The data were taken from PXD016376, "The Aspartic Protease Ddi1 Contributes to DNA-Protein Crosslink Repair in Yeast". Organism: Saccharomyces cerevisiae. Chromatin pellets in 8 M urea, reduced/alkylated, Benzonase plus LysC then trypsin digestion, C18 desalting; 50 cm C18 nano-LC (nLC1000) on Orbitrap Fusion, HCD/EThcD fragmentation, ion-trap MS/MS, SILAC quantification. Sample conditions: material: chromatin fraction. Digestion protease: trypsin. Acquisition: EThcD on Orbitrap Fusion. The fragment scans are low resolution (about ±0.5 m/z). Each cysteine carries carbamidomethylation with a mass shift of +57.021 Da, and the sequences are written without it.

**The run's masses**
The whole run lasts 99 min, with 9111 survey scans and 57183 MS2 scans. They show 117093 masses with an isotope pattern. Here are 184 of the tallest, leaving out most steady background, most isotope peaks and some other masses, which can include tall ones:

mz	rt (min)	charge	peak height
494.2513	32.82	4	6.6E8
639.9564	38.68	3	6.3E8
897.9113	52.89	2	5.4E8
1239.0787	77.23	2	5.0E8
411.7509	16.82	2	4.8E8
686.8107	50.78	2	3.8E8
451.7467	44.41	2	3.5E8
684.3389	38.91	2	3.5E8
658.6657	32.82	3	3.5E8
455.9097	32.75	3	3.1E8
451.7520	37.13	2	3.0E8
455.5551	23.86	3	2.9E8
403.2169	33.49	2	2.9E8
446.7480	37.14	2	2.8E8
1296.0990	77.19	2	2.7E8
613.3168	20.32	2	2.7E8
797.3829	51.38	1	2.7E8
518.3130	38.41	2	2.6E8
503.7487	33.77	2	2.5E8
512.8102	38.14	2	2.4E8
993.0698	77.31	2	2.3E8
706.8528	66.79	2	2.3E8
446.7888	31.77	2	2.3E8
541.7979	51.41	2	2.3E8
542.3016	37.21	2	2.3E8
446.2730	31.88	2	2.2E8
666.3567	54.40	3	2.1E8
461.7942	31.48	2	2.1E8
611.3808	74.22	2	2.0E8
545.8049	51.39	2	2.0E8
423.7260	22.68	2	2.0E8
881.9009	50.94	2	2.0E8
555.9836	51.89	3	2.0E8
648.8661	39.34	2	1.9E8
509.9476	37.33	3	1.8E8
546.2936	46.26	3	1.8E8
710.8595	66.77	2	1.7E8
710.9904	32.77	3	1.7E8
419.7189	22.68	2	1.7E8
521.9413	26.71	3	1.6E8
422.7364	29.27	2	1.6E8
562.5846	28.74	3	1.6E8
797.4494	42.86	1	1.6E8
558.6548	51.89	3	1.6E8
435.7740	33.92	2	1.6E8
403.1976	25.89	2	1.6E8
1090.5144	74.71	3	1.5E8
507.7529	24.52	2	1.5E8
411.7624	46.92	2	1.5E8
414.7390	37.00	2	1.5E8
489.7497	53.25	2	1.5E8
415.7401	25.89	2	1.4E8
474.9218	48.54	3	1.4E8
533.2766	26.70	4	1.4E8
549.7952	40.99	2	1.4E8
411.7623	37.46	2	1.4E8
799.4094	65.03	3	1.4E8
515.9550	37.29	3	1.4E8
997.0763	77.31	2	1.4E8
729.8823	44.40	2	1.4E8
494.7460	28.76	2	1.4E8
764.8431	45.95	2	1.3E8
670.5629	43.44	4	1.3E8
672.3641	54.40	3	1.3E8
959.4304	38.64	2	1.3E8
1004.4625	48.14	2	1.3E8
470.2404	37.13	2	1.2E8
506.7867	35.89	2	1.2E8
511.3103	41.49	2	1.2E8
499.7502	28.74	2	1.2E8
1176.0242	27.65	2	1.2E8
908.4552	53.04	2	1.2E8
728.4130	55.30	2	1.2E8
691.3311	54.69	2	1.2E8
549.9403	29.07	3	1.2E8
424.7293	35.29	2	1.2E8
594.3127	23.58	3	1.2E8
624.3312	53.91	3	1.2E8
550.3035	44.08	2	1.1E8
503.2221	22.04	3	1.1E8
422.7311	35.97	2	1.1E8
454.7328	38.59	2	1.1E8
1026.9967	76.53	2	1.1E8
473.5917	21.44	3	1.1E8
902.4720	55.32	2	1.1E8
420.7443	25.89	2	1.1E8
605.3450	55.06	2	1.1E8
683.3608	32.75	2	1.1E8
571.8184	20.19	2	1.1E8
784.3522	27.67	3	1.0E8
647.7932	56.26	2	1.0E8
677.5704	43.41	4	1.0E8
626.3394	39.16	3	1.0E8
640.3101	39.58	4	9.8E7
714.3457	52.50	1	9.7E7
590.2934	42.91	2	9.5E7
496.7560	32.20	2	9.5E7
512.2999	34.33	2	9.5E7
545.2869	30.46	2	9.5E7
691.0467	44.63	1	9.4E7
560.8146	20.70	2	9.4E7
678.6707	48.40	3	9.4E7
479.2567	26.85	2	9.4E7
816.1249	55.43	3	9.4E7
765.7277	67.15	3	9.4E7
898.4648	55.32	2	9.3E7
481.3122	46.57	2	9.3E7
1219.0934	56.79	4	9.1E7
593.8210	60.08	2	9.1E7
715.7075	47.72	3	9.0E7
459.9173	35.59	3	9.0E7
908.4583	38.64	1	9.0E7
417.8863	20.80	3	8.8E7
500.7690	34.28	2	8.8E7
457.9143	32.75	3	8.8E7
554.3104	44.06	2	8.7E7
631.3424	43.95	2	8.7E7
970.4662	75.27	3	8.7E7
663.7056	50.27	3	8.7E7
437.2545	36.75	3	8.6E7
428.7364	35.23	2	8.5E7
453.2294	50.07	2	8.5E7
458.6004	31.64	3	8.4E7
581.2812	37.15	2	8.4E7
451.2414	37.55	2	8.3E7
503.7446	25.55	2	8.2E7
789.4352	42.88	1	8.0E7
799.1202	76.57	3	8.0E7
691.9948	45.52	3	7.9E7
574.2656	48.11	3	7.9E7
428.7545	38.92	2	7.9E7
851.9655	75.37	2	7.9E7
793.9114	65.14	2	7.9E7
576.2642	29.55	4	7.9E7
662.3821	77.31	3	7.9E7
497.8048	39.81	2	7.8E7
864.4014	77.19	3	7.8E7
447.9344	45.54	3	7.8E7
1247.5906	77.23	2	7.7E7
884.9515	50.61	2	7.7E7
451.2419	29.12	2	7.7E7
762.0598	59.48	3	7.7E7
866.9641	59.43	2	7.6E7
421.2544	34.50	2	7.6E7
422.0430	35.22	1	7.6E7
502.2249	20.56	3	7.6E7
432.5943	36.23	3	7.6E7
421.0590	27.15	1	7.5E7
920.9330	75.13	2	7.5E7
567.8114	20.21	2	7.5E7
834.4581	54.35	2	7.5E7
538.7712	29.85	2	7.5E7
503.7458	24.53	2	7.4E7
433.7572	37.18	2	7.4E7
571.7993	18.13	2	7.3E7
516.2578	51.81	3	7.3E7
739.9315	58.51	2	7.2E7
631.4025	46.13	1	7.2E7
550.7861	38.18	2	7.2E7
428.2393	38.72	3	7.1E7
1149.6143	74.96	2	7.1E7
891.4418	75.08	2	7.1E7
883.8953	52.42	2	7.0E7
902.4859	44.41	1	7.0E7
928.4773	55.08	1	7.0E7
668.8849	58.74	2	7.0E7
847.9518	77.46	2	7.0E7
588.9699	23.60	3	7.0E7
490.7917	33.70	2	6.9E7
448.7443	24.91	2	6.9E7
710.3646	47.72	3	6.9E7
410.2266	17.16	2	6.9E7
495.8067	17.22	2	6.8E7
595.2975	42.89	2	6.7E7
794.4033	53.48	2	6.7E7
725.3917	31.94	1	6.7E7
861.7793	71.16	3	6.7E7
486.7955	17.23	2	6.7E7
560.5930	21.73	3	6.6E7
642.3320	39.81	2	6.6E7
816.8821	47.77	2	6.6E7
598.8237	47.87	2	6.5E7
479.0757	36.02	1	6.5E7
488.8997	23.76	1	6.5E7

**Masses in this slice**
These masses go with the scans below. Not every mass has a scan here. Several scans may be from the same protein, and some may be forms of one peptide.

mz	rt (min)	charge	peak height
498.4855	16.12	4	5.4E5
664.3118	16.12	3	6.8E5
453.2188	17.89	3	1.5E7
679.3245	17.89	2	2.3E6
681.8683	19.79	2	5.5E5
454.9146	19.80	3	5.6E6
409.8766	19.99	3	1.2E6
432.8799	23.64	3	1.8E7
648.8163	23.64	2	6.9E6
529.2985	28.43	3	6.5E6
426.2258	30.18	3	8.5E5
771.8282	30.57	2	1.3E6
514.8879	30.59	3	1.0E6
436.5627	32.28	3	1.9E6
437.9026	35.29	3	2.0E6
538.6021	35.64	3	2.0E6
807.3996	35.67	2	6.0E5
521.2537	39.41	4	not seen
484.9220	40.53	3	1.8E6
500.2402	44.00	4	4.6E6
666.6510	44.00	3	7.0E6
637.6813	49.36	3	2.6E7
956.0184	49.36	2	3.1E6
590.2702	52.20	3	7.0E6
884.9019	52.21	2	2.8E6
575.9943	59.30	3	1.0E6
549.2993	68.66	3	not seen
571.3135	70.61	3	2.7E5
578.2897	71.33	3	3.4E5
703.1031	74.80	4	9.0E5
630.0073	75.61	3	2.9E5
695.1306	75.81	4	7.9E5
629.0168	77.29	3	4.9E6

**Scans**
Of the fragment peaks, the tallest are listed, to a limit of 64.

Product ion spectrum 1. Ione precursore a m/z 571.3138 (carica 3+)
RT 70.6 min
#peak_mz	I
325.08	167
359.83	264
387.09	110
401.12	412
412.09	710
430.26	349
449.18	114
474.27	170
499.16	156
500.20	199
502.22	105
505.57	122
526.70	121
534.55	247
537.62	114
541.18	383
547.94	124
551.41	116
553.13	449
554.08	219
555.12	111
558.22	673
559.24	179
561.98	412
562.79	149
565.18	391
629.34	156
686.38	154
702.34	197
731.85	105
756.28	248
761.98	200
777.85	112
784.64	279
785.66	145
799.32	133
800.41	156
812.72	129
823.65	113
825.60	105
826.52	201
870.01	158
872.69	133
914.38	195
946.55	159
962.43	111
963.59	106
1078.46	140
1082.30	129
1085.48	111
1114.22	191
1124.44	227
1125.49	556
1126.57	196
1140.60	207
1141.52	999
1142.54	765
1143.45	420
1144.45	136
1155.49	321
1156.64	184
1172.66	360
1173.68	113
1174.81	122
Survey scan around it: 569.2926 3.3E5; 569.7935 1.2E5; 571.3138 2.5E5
Shortlist:
1. SGYSEIIFLGAQIVSK | 98%
From: Actin-like protein ARP9 (ARP9, Q05123)
Labelled peaks: 325.08 (c3), 412.09 (c4), 430.26 (z4), 541.18 (c5), 558.22 (z5), 565.18 (precursor-H2O+++), 629.34 (z6), 686.38 (z7), 702.34 (y7), 784.64 (y14++), 799.32 (z8), 914.38 (c8), 946.55 (z9), 962.43 (y9), 1155.49 (c11), 1172.66 (z11)

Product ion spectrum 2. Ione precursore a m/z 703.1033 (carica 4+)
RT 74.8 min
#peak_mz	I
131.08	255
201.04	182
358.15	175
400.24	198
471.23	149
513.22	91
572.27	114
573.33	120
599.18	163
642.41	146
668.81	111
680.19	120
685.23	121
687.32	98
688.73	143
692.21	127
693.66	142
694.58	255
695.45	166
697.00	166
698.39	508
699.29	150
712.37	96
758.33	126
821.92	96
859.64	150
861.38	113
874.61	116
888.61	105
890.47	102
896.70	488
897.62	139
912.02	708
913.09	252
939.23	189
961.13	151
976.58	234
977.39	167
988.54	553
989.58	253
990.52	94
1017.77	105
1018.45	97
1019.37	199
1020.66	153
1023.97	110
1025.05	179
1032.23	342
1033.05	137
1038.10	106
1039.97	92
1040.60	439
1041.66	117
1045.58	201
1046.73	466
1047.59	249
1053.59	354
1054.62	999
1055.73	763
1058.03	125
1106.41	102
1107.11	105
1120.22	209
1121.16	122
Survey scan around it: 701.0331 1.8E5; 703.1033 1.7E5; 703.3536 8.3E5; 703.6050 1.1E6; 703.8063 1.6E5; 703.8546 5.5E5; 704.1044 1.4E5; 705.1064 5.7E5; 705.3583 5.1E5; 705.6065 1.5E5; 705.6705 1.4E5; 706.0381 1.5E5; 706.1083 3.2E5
Shortlist:
1. LLNIQIFETIYHASMEASCELAQK | 99%
From: Ribonucleoside-diphosphate reductase large chain 1 (RNR1, P21524)
Labelled peaks: 131.08 (c1 or z1), 358.15 (c3), 471.23 (c4), 572.27 (z5), 712.37 (c6), 859.64 (c7), 861.38 (z15++), 890.47 (z8), 896.70 (c15++), 912.02 (z16++), 961.13 (c16++), 976.58 (z17++), 988.54 (c8), 1018.45 (y9-NH3), 1019.37 (z9), 1039.97 (c18++), 1058.03 (y18++), 1106.41 (z19++), 1120.22 (c19++)

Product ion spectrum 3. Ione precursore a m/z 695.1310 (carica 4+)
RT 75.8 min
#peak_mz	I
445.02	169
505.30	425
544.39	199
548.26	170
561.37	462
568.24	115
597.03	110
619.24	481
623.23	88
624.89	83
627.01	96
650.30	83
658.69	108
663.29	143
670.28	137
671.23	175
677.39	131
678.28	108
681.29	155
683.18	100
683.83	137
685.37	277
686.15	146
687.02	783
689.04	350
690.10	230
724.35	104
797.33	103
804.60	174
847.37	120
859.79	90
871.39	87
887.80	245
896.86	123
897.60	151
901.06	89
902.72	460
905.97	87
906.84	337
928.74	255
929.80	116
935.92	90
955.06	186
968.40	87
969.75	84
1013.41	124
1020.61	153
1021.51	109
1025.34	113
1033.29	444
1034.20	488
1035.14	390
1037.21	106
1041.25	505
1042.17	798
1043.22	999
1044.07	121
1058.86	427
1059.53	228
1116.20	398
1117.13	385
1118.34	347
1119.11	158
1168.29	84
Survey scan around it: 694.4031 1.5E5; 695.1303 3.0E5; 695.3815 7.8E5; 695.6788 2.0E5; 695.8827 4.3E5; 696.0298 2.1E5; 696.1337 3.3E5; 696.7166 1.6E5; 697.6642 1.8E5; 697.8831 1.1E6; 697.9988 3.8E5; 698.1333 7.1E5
Shortlist:
1. TVVQVAVQMITLIEDLHAHDLIYR | 90%
From: Casein kinase I homolog 2 (YCK2, P23292) (or a close relative)
Labelled peaks: 544.39 (c5), 548.26 (z4), 663.29 (z5), 804.60 (y13++), 871.39 (z7), 1033.29 (z17++), 1041.25 (y17++), 1058.86 (c19++), 1116.20 (c20++)

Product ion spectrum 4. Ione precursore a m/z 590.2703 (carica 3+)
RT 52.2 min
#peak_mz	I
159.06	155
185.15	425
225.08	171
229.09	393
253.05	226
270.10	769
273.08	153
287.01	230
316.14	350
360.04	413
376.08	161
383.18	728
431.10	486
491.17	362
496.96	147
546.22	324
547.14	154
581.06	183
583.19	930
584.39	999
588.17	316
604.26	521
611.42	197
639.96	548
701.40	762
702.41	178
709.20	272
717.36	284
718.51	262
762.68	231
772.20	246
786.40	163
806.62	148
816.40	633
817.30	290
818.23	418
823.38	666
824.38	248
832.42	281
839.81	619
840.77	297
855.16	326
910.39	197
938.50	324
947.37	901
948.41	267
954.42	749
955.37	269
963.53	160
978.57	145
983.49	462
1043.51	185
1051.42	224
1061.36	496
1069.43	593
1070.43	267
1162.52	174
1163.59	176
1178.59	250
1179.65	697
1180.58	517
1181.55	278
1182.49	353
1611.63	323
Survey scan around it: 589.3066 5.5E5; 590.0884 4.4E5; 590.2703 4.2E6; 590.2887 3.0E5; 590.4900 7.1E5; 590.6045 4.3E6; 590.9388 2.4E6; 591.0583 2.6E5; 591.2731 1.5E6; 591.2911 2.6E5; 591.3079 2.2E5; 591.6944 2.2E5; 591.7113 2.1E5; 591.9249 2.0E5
Shortlist:
1. HDLYYNMDILDSNR | 99%
From: DNA damage-inducible protein 1 (DDI1, P40087)
Labelled peaks: 159.06 (z1), 225.08 (a2), 253.05 (b2), 270.10 (c2), 273.08 (z2), 360.04 (z3), 376.08 (y3), 383.18 (c3), 491.17 (y4), 546.22 (c4), 583.19 (b9++), 584.39 (precursor-H2O+++), 588.17 (z5), 604.26 (y5), 639.96 (b10++), 701.40 (z6), 709.20 (c5), 717.36 (y6), 806.62 (c13++), 816.40 (z7), 823.38 (c6), 832.42 (y7), 947.37 (z8), 954.42 (c7), 963.53 (y8), 1061.36 (z9), 1069.43 (c8), 1182.49 (c9), 1611.63 (c13)

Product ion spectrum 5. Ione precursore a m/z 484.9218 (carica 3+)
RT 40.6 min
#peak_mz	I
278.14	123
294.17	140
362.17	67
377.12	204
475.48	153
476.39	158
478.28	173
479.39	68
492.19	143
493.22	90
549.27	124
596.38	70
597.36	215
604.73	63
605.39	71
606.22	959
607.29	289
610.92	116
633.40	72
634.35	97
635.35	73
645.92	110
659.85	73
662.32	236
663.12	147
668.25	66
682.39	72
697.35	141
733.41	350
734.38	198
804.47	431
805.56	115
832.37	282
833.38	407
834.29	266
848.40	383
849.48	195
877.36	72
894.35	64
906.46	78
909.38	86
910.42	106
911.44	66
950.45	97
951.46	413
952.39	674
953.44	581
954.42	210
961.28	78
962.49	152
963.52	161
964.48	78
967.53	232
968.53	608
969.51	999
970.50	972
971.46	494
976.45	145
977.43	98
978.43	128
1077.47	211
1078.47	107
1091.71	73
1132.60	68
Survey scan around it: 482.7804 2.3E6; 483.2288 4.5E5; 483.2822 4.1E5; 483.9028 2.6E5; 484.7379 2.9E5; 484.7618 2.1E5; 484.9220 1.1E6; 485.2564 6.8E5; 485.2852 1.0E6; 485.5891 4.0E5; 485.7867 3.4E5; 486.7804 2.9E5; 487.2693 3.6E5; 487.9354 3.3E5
Shortlist:
1. TMEIGGDRVTVFK | 99%
From: T-complex protein 1 subunit theta (CCT8, P47079)
Labelled peaks: 278.14 (z2), 294.17 (y2), 362.17 (b3), 377.12 (z3), 478.28 (z4), 492.19 (c4), 549.27 (c5), 606.22 (c6), 610.92 (y11++), 662.32 (c12++), 733.41 (z6), 848.40 (z7), 877.36 (c8), 962.49 (z9), 976.45 (c9), 978.43 (y9), 1077.47 (c10)

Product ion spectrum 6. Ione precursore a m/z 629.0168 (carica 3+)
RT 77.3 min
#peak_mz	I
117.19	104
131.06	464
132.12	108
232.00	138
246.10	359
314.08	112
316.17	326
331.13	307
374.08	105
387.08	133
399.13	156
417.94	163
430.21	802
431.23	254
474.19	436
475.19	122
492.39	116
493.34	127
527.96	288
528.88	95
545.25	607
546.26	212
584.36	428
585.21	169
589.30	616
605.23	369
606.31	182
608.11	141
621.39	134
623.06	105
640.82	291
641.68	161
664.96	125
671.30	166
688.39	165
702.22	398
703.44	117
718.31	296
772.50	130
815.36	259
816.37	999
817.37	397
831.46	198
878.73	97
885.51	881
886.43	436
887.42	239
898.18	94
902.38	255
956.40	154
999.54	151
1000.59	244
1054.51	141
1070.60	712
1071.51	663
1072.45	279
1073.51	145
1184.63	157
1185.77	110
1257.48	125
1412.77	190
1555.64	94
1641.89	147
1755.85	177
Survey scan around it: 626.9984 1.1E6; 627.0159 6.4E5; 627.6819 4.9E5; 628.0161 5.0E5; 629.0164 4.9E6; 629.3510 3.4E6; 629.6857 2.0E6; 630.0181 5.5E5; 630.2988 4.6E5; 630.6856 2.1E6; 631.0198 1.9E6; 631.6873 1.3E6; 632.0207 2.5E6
Shortlist:
1. VDVMIIQAIALLDDLDK | 99%
From: Nucleolar protein 58 (NOP58, Q12499)
Labelled peaks: 117.19 (c1), 131.06 (z1), 232.00 (c2), 246.10 (z2), 314.08 (b3), 331.13 (c3), 474.19 (z4), 492.39 (b9++), 527.96 (b10++), 589.30 (z5), 605.23 (y5), 608.11 (y11++), 623.06 (precursor-H2O+++), 640.82 (b12++), 671.30 (b6), 688.39 (c6), 702.22 (z6), 718.31 (y6), 815.36 (z7), 816.37 (c7), 831.46 (y7), 885.51 (z16++), 887.42 (c8), 902.38 (y8), 999.54 (z9), 1000.59 (c9), 1054.51 (b10), 1070.60 (z10), 1184.63 (c11), 1412.77 (c13), 1755.85 (c16)

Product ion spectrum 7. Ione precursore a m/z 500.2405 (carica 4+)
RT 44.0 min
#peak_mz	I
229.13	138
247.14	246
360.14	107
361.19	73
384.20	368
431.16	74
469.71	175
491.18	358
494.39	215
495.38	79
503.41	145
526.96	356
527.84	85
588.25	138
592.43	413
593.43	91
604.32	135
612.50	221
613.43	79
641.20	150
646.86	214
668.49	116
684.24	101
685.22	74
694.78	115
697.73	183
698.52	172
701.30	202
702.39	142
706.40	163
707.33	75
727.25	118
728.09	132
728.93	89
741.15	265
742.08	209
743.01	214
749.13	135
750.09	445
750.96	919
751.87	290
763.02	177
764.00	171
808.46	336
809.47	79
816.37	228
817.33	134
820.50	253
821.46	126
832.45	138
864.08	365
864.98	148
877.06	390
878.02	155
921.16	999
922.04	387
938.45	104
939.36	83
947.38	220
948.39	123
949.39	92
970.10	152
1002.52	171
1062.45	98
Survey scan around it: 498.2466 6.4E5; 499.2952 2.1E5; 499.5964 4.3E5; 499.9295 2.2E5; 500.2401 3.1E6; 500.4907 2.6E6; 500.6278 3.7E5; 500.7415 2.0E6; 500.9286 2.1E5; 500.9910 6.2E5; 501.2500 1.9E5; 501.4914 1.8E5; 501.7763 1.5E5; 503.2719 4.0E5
Compared with scan 4, the neutral mass is about 229.14 Da heavier. Recurring here: that scan's y4, y5, y7, z3, z5, z6, z7 and z8. Moved by the same mass, divided by the ion's charge: scan 4's c5 to 938.45 (c7 here), c13++ to 921.16 (c15++ here).
Shortlist:
1. TKHDLYYNMDILDSNR | 99%
From: DNA damage-inducible protein 1 (DDI1, P40087)
Labelled peaks: 247.14 (c2), 360.14 (z3), 384.20 (c3), 491.18 (y4), 526.96 (c8++), 588.25 (z5), 592.43 (c9++), 604.32 (y5), 641.20 (b10++), 701.30 (z6), 706.40 (c11++), 750.96 (z12++), 763.02 (c12++), 808.46 (z13++), 816.37 (z7), 820.50 (c13++), 832.45 (y7), 864.08 (c14++), 877.06 (z14++), 921.16 (c15++), 938.45 (c7), 947.38 (z8)

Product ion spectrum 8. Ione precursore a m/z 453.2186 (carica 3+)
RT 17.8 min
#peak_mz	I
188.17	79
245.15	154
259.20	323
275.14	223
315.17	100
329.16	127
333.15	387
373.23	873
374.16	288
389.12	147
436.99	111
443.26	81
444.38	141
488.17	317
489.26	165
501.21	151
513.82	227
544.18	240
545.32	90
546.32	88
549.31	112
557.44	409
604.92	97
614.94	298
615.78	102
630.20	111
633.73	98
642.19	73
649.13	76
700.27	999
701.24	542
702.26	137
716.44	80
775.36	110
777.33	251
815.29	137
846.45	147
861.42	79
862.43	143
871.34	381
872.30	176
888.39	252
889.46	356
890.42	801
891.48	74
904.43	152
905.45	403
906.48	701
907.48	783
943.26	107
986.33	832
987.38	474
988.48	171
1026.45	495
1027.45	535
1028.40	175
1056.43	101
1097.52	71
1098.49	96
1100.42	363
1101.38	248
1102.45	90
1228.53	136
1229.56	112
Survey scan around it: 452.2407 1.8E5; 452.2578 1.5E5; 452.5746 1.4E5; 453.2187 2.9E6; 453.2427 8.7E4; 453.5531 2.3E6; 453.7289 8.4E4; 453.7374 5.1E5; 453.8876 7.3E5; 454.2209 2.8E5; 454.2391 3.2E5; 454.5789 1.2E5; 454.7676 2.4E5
Shortlist:
1. LMANPDDPDNKK | 99%
From: DNA damage-inducible protein 1 (DDI1, P40087)
Labelled peaks: 245.15 (b2), 259.20 (z2), 275.14 (y2), 333.15 (c3), 373.23 (z3), 389.12 (y3), 488.17 (z4), 513.82 (z9++), 544.18 (c5), 549.31 (z10++), 557.44 (y10++), 614.94 (z11++ or c11++), 642.19 (b6), 700.27 (z6), 716.44 (y6), 815.29 (z7), 871.34 (c8), 986.33 (c9), 1026.45 (z9), 1097.52 (z10), 1100.42 (c10), 1228.53 (c11 or z11)

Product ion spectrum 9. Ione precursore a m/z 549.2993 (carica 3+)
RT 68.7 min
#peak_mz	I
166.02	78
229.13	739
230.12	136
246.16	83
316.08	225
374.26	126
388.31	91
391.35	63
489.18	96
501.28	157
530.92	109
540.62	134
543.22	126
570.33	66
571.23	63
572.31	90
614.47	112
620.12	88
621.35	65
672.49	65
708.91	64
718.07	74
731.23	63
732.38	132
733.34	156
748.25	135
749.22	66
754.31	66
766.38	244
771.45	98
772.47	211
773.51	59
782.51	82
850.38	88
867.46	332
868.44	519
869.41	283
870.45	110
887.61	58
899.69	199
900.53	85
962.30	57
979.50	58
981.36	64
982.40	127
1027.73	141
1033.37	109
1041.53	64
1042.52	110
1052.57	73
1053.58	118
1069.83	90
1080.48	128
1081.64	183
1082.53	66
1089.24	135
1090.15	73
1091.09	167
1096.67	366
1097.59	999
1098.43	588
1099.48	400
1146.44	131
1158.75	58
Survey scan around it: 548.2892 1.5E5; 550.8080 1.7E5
Shortlist:
1. VASILLALTQMDQDK | 98%
From: DNA-directed RNA polymerase II subunit RPB3 (RPB3, P16370)
Labelled peaks: 246.16 (z2), 374.26 (z3), 388.31 (c4), 489.18 (z4), 501.28 (c5), 614.47 (c6), 620.12 (z5), 748.25 (z6), 766.38 (z14++), 899.69 (c9), 962.30 (z8), 1027.73 (c10), 1033.37 (z9), 1146.44 (z10), 1158.75 (c11)

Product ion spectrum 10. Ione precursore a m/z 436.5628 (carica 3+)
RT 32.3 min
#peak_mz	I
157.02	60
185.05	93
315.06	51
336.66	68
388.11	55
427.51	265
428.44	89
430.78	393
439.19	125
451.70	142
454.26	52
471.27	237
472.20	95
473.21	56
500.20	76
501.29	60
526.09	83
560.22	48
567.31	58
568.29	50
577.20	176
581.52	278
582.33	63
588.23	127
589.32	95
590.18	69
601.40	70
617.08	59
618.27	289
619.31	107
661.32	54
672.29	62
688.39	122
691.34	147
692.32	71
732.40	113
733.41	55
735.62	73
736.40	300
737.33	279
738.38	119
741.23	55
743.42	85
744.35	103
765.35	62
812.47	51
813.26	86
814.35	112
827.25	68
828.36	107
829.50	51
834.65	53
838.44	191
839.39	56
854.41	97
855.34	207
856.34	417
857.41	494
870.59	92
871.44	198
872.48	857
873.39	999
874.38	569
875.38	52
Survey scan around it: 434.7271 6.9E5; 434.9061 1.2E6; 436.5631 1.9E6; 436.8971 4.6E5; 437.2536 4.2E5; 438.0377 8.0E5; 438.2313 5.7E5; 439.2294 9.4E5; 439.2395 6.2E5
Shortlist:
1. ELYPGNFRPSK | 95%
From: NAD-dependent protein deacetylase HST2 (HST2, P53686)
Labelled peaks: 430.78 (precursor-H2O+++), 451.70 (y8++), 471.27 (z4), 577.20 (c5), 618.27 (z5), 691.34 (c6), 732.40 (z6), 838.44 (c7)

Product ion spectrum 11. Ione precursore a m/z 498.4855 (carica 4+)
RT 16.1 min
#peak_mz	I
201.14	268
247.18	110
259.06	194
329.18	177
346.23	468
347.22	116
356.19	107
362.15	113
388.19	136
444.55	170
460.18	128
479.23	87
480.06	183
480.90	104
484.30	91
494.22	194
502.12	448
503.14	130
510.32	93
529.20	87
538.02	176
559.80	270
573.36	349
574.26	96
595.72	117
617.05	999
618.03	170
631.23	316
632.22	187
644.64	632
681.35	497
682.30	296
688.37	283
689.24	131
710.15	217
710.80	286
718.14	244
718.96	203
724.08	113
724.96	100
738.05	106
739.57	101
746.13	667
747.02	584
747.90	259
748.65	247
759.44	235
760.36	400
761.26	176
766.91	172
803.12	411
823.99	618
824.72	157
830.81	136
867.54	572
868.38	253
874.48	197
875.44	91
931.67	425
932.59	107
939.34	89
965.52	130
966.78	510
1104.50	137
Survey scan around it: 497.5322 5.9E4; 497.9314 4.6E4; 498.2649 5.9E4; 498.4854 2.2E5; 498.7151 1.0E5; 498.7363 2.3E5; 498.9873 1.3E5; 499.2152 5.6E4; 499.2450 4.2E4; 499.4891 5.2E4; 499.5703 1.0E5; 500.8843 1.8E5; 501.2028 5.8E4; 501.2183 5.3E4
Shortlist:
1. KISNIDADDDKEENEQK | 99%
From: Non-histone protein 10 (NHP10, Q03435)
Labelled peaks: 259.06 (z2 or c2), 329.18 (b3), 346.23 (c3), 388.19 (z3), 460.18 (c4), 502.12 (z8++ or z4), 510.32 (y8++), 559.80 (z9++), 573.36 (c5), 617.05 (c11++), 631.23 (z5), 681.35 (c12++), 688.37 (c6), 746.13 (c13++), 759.44 (c7), 760.36 (z6), 766.91 (z13++), 803.12 (c14++), 823.99 (z14++), 867.54 (c15++ or z15++), 874.48 (c8), 931.67 (c16++), 1104.50 (c10)

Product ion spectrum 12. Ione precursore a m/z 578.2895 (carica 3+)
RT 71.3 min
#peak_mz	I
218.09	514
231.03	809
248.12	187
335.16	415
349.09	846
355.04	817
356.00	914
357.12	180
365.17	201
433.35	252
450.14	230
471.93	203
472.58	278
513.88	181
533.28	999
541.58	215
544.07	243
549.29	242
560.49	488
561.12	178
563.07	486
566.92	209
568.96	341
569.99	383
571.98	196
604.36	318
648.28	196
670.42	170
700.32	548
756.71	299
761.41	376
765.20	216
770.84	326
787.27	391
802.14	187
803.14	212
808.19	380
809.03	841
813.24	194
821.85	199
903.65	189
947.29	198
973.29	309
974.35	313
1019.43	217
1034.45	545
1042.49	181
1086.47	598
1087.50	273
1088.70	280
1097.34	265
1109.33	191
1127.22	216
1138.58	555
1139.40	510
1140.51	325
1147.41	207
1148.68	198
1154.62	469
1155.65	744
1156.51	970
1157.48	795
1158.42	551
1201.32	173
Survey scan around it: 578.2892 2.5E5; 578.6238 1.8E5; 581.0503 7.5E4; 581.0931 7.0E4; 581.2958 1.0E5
Shortlist:
1. TESDLHSWLDAIFAK | 99%
From: Serine/threonine-protein kinase CLA4 (CLA4, P48562)
Labelled peaks: 218.09 (y2), 231.03 (b2), 248.12 (c2), 335.16 (c3), 349.09 (z3), 365.17 (y3), 450.14 (c4), 533.28 (z5), 549.29 (y5), 563.07 (c5), 648.28 (z6), 700.32 (c6 or z12++), 761.41 (z7), 787.27 (c7), 973.29 (c8), 1034.45 (z9), 1086.47 (c9)

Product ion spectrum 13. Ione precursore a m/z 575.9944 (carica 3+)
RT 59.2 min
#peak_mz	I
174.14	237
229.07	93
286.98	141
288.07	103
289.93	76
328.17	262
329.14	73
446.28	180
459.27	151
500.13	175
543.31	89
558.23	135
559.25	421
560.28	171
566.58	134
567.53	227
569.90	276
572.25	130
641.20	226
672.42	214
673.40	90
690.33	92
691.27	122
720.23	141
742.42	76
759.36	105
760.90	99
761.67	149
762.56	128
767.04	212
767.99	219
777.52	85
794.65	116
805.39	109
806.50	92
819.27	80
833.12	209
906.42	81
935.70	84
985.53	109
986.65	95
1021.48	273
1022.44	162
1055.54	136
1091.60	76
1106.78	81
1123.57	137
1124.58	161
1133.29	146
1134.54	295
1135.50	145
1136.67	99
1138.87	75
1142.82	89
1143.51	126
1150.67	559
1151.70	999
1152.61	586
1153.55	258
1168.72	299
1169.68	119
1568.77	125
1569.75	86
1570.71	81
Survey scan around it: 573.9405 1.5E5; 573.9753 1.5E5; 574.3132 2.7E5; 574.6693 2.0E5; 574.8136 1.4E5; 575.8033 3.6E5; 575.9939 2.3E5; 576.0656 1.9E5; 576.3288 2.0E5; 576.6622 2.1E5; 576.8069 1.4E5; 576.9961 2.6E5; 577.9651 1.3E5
Shortlist:
1. RGPMIIGVDVLEGTLR | 99%
From: Eukaryotic translation initiation factor 5B (FUN12, P39730)
Labelled peaks: 174.14 (c1), 328.17 (c3), 446.28 (y4), 459.27 (c4), 559.25 (z5), 572.25 (c5), 672.42 (z6), 742.42 (c7), 777.52 (z15++), 985.53 (z9), 1055.54 (c10), 1151.70 (b11), 1168.72 (c11), 1568.77 (c15)

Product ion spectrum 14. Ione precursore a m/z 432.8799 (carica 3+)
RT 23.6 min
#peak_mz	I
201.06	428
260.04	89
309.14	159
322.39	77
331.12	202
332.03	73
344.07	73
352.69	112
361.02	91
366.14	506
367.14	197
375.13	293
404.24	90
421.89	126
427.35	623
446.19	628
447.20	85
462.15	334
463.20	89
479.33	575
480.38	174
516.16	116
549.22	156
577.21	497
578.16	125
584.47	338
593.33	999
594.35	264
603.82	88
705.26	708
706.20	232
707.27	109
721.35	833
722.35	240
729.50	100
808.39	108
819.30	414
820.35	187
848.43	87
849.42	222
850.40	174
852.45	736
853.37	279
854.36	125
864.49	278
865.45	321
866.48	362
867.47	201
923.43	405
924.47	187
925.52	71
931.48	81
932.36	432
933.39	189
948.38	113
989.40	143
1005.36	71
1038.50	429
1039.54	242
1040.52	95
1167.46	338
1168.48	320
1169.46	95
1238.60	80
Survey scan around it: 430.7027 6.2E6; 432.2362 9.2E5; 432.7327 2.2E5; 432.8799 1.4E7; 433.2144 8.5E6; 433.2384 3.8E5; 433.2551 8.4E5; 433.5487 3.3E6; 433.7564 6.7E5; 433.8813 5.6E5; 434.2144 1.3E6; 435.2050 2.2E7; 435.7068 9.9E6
Shortlist:
1. KYGLNQMADEK | 99%
From: Plasma membrane ATPase 1 (PMA1, P05030)
Labelled peaks: 260.04 (z2), 309.14 (c2), 331.12 (b3-H2O), 366.14 (c3), 375.13 (z3), 446.19 (z4), 462.15 (y4 or b4), 479.33 (c4), 577.21 (z5), 584.47 (c10++), 593.33 (c5), 705.26 (z6), 721.35 (c6), 819.30 (z7), 852.45 (c7), 923.43 (c8), 932.36 (z8), 948.38 (y8), 989.40 (z9), 1005.36 (y9), 1038.50 (c9), 1167.46 (c10)

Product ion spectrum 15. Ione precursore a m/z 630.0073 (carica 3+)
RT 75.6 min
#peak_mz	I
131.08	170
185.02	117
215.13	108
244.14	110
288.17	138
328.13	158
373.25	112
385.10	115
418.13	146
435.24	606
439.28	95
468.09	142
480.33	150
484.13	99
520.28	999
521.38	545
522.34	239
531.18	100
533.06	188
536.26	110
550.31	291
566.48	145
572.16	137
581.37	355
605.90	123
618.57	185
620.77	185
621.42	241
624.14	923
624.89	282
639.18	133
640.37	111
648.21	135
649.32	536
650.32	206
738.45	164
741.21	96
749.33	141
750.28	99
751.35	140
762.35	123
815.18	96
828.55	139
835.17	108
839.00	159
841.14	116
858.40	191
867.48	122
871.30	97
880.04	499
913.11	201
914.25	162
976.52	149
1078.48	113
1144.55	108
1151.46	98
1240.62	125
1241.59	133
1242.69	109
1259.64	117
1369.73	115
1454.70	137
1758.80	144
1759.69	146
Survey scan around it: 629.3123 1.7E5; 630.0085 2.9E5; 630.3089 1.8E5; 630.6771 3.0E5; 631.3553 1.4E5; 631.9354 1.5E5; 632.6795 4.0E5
Shortlist:
1. VGNFDVLLTTYEYIIK | 99%
From: Nuclear protein STH1/NPS1 (STH1, P32597)
Labelled peaks: 131.08 (z1), 244.14 (z2), 288.17 (c3), 373.25 (y3), 418.13 (b4), 435.24 (c4), 480.33 (b9++), 520.28 (z4), 533.06 (b5), 536.26 (y4), 550.31 (c5), 620.77 (z10++), 624.14 (precursor-H2O+++), 649.32 (c6 or z5), 762.35 (c7), 828.55 (y6), 858.40 (b8 or z14++), 976.52 (c9), 1240.62 (c11 or z10), 1369.73 (c12), 1454.70 (z12), 1758.80 (c15)

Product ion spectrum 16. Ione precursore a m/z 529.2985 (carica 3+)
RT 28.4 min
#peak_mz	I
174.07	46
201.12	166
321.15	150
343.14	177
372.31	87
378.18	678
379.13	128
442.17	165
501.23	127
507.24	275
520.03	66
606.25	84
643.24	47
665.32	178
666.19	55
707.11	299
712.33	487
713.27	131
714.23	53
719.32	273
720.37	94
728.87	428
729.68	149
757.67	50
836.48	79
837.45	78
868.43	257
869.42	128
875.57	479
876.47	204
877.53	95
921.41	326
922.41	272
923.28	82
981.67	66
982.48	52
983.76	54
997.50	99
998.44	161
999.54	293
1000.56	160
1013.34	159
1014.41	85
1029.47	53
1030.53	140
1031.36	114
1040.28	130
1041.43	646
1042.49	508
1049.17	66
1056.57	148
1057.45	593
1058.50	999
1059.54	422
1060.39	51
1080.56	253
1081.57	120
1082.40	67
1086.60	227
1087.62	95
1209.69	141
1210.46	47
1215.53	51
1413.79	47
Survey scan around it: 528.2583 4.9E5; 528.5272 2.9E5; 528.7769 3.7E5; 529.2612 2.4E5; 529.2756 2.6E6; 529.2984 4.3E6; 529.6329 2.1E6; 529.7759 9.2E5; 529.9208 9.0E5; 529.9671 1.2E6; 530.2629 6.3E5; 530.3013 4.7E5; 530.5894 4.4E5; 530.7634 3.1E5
Shortlist:
1. RFGEVIRNPEIQK | 99%
From: eIF-2-alpha kinase activator GCN1 (GCN1, P33892)
Labelled peaks: 174.07 (c1), 321.15 (c2), 343.14 (b3-H2O), 372.31 (z3), 378.18 (c3), 501.23 (z4), 507.24 (c4), 606.25 (c5), 665.32 (c11++), 712.33 (z6), 719.32 (c6), 728.87 (c12++), 868.43 (z7), 875.57 (c7), 981.67 (z8), 997.50 (y8), 1080.56 (z9), 1086.60 (c9), 1209.69 (z10), 1215.53 (c10), 1413.79 (z12)

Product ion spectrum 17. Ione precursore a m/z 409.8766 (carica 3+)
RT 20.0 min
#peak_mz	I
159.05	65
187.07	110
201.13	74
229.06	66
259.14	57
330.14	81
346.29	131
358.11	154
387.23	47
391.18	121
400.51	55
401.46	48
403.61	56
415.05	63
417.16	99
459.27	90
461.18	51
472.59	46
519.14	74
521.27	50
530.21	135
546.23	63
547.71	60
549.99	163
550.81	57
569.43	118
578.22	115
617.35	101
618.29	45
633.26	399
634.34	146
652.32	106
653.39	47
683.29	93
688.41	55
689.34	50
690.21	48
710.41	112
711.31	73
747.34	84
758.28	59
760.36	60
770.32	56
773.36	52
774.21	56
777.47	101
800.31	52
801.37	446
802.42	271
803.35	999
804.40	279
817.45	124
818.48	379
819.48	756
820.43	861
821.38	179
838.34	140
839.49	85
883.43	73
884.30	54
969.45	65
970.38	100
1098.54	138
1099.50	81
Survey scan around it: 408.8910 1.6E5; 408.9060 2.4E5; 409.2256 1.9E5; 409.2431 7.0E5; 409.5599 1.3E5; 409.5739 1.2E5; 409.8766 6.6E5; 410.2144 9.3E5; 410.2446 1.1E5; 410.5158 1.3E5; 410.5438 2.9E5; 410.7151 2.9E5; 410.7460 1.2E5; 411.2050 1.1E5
Shortlist:
1. LGASLHNQMEK | 99%
From: Nuclear protein STH1/NPS1 (STH1, P32597)
Labelled peaks: 346.29 (c4), 391.18 (z3), 459.27 (c5), 549.99 (z10++ or c10++), 633.26 (z5), 710.41 (c7), 770.32 (z6), 838.34 (c8), 883.43 (z7), 969.45 (c9), 970.38 (z8), 1098.54 (c10 or z10)

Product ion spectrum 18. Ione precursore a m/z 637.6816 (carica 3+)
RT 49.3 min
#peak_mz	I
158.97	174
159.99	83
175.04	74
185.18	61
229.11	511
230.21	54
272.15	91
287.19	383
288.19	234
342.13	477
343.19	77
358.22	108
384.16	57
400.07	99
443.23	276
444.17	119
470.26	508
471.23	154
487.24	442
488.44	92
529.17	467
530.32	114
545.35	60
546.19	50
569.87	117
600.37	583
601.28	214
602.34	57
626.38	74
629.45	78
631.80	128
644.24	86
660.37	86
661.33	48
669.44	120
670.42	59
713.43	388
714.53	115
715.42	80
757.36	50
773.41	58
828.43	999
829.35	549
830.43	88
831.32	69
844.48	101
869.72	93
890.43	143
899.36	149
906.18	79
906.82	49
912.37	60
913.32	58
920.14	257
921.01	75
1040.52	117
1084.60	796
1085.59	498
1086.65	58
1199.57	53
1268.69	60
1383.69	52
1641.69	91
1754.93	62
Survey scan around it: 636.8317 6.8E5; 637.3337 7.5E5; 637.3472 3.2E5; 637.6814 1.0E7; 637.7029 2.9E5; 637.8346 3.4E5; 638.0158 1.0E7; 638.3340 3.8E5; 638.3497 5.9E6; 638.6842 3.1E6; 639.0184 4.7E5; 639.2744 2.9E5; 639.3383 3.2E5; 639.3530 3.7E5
Shortlist:
1. RIAELLDQQAIDEQLR | 99%
From: DNA damage-inducible protein 1 (DDI1, P40087)
Labelled peaks: 158.97 (z1), 175.04 (y1), 272.15 (z2), 287.19 (c2), 288.19 (y2), 358.22 (c3), 400.07 (z3), 470.26 (b4), 487.24 (c4), 529.17 (z4), 545.35 (y4), 569.87 (b10++), 600.37 (c5), 626.38 (b11++), 631.80 (precursor-H2O+++), 644.24 (z5), 660.37 (y5), 713.43 (c6), 757.36 (z6), 773.41 (y6), 828.43 (c7 or z7), 844.48 (y7), 1084.60 (c9), 1199.57 (z10), 1268.69 (c11), 1383.69 (c12), 1641.69 (y14), 1754.93 (y15)

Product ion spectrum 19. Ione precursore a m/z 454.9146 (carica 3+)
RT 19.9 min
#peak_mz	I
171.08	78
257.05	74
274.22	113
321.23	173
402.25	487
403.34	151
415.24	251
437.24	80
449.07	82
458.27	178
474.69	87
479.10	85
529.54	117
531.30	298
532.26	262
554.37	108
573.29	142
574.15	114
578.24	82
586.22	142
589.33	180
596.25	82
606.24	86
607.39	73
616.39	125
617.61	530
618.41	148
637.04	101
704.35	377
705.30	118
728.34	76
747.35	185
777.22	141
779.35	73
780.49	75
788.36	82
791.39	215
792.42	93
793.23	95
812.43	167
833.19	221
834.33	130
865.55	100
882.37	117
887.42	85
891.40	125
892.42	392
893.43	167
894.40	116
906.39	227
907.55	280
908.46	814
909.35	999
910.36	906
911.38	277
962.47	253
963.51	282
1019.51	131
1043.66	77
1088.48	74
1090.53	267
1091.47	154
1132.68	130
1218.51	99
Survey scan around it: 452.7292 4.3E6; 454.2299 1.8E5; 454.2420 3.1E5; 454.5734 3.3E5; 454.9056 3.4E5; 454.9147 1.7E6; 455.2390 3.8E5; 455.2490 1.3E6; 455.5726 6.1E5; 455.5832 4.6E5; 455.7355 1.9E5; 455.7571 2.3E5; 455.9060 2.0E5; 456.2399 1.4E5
Shortlist:
1. QKKEEMDLITK | 99%
From: Obg-like ATPase 1 (OLA1, P38219)
Labelled peaks: 257.05 (b2), 274.22 (c2), 402.25 (c3), 449.07 (precursor-H2O+++), 458.27 (z4), 531.30 (c4), 573.29 (z5), 589.33 (y5), 617.61 (c10++), 704.35 (z6), 791.39 (c6), 906.39 (c7), 962.47 (z8), 1019.51 (c8), 1090.53 (z9), 1132.68 (c9), 1218.51 (z10)

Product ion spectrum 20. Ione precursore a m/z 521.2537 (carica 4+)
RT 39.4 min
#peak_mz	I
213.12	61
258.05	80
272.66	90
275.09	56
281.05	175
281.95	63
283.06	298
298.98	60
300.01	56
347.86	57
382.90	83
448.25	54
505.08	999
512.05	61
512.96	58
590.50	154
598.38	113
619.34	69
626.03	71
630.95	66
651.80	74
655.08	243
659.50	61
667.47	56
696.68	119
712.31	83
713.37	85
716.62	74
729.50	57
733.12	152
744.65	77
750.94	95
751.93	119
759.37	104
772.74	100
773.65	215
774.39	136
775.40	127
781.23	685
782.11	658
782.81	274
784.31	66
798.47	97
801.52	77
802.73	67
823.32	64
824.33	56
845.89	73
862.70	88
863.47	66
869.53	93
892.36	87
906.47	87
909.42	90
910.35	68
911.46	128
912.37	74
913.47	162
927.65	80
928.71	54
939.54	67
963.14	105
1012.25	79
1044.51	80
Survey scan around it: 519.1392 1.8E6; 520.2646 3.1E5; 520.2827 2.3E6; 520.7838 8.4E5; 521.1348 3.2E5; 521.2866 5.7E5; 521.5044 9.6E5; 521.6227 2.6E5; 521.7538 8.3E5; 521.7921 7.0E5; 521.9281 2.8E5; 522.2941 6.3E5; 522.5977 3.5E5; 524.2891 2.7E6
Shortlist:
1. LVEEMREQLDEVDSHPR | 99%
From: Nuclear protein STH1/NPS1 (STH1, P32597)
Labelled peaks: 590.50 (z10++), 598.38 (y10++), 619.34 (c5), 655.08 (z11++), 733.12 (z12++), 798.47 (z13++), 823.32 (z7), 963.14 (c16++)

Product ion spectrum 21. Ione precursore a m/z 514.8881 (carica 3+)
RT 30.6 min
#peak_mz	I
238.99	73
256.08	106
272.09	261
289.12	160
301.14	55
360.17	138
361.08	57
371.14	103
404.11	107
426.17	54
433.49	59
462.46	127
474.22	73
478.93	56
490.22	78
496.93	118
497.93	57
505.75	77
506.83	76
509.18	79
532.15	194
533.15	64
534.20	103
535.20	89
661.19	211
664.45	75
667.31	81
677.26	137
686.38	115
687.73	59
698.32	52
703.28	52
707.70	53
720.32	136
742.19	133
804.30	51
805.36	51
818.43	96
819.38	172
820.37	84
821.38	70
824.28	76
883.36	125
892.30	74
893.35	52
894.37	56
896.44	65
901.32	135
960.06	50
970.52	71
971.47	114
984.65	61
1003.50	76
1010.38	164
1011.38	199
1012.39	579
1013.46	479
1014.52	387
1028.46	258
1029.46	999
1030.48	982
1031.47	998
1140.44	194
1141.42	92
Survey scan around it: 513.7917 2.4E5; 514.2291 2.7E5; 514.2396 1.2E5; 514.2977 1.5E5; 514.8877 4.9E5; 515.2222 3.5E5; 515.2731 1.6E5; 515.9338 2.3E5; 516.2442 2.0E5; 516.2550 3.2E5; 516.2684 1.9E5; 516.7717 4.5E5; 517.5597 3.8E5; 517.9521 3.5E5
Shortlist:
1. HTDYWYEQDSAK | 99%
From: DNA-directed RNA polymerase II subunit RPB3 (RPB3, P16370)
Labelled peaks: 256.08 (c2), 289.12 (z3), 371.14 (c3), 404.11 (z4), 532.15 (z5), 534.20 (c4), 661.19 (z6), 677.26 (y6), 720.32 (c5), 824.28 (z7), 883.36 (c6), 1010.38 (z8), 1012.39 (c7), 1140.44 (c8)

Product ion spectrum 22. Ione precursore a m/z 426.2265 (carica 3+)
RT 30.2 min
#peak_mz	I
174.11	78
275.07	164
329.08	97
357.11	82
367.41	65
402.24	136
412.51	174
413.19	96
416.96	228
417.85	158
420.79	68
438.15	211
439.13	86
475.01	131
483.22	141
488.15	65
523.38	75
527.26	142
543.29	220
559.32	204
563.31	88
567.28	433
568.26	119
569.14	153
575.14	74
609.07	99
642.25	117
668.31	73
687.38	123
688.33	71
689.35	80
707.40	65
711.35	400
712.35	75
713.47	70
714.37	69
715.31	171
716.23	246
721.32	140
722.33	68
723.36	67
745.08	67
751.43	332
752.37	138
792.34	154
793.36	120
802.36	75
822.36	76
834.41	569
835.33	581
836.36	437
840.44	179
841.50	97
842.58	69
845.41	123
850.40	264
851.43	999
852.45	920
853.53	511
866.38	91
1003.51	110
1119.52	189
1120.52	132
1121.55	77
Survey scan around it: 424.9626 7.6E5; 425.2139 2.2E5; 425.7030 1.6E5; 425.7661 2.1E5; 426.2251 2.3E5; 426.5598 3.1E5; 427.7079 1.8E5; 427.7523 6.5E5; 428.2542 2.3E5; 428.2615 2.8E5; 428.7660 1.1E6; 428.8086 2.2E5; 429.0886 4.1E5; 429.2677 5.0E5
Shortlist:
1. RTYEAIDVPGR | 99%
From: DNA-directed RNA polymerase II subunit RPB2 (RPB2, P08518)
Labelled peaks: 174.11 (c1), 275.07 (c2), 329.08 (y3 or y6++), 438.15 (c3), 475.01 (b8++), 483.22 (c8++), 527.26 (z5), 543.29 (y5), 567.28 (c4), 711.35 (z7), 751.43 (c6), 840.44 (z8), 866.38 (c7), 1003.51 (z9), 1119.52 (c10)

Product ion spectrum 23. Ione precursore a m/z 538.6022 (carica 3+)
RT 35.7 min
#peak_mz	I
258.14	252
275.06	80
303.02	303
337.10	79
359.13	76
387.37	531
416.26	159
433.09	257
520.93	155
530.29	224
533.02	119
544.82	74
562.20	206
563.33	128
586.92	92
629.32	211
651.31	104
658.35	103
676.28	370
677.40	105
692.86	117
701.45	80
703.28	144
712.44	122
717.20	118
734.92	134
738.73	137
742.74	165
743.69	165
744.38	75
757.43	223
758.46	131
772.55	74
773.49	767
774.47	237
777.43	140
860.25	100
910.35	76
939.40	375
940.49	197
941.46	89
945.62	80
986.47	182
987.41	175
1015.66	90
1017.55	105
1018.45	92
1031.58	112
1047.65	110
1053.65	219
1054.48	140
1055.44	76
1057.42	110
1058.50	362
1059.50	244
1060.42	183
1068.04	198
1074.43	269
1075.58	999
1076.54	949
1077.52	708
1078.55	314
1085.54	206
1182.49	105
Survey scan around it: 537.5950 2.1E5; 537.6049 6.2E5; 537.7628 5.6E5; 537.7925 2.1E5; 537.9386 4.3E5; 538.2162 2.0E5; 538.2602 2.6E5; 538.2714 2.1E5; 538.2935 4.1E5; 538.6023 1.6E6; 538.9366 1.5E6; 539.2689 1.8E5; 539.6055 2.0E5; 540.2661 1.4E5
Shortlist:
1. ERLNVYFNEASSGK | 99%
From: Tubulin beta chain (TUB2, P02557)
Labelled peaks: 258.14 (a2), 275.06 (z3), 303.02 (c2), 416.26 (c3), 433.09 (z5), 530.29 (c4), 562.20 (z6), 629.32 (c5), 676.28 (z7), 742.74 (c13++ or y13++), 939.40 (c7), 986.47 (z9), 1053.65 (c8), 1085.54 (z10), 1182.49 (c9)

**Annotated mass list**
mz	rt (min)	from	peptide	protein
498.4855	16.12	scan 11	KISNIDADDDKEENEQK	NHP10
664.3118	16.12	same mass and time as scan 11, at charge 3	KISNIDADDDKEENEQK	NHP10
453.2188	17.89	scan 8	LMANPDDPDNKK	DDI1
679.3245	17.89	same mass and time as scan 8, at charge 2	LMANPDDPDNKK	DDI1
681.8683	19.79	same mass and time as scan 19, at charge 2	QKKEEMDLITK	OLA1
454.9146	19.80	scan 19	QKKEEMDLITK	OLA1
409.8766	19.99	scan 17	LGASLHNQMEK	STH1
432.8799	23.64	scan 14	KYGLNQMADEK	PMA1
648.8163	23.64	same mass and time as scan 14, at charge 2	KYGLNQMADEK	PMA1
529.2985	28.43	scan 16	RFGEVIRNPEIQK	GCN1
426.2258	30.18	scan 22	RTYEAIDVPGR	RPB2
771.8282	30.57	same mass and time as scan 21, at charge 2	HTDYWYEQDSAK	RPB3
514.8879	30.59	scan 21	HTDYWYEQDSAK	RPB3
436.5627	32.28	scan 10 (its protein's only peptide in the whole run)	ELYPGNFRPSK	HST2 (rests on one peptide)
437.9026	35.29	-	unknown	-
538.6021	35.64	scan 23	ERLNVYFNEASSGK	TUB2
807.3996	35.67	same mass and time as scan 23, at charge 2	ERLNVYFNEASSGK	TUB2
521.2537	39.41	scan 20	LVEEMREQLDEVDSHPR	STH1
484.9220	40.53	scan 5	TMEIGGDRVTVFK	CCT8
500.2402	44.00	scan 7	TKHDLYYNMDILDSNR	DDI1
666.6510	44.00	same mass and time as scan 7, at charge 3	TKHDLYYNMDILDSNR	DDI1
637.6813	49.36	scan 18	RIAELLDQQAIDEQLR	DDI1
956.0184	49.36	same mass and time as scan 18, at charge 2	RIAELLDQQAIDEQLR	DDI1
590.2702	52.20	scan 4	HDLYYNMDILDSNR	DDI1
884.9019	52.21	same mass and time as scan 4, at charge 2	HDLYYNMDILDSNR	DDI1
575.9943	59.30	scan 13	RGPMIIGVDVLEGTLR	FUN12
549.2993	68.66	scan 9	VASILLALTQMDQDK	RPB3
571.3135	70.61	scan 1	SGYSEIIFLGAQIVSK	ARP9
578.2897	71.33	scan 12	TESDLHSWLDAIFAK	CLA4
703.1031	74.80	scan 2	LLNIQIFETIYHASMEASCELAQK	RNR1
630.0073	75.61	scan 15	VGNFDVLLTTYEYIIK	STH1
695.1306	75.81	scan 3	TVVQVAVQMITLIEDLHAHDLIYR	YCK2 (or a close relative)
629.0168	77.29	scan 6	VDVMIIQAIALLDDLDK	NOP58

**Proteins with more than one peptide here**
- Scans 4, 7, 8 and 18: 4 peptides of DNA damage-inducible protein 1 (DDI1, P40087). These scans cover residues 41-56 and 161-188 of its 428 residues.
- Scans 9 and 21: 2 peptides of DNA-directed RNA polymerase II subunit RPB3 (RPB3, P16370). These scans cover residues 188-199 and 255-269 of its 318 residues.
- Scans 15, 17 and 20: 3 peptides of Nuclear protein STH1/NPS1 (STH1, P32597). These scans cover residues 354-364, 566-581 and 1258-1274 of its 1359 residues.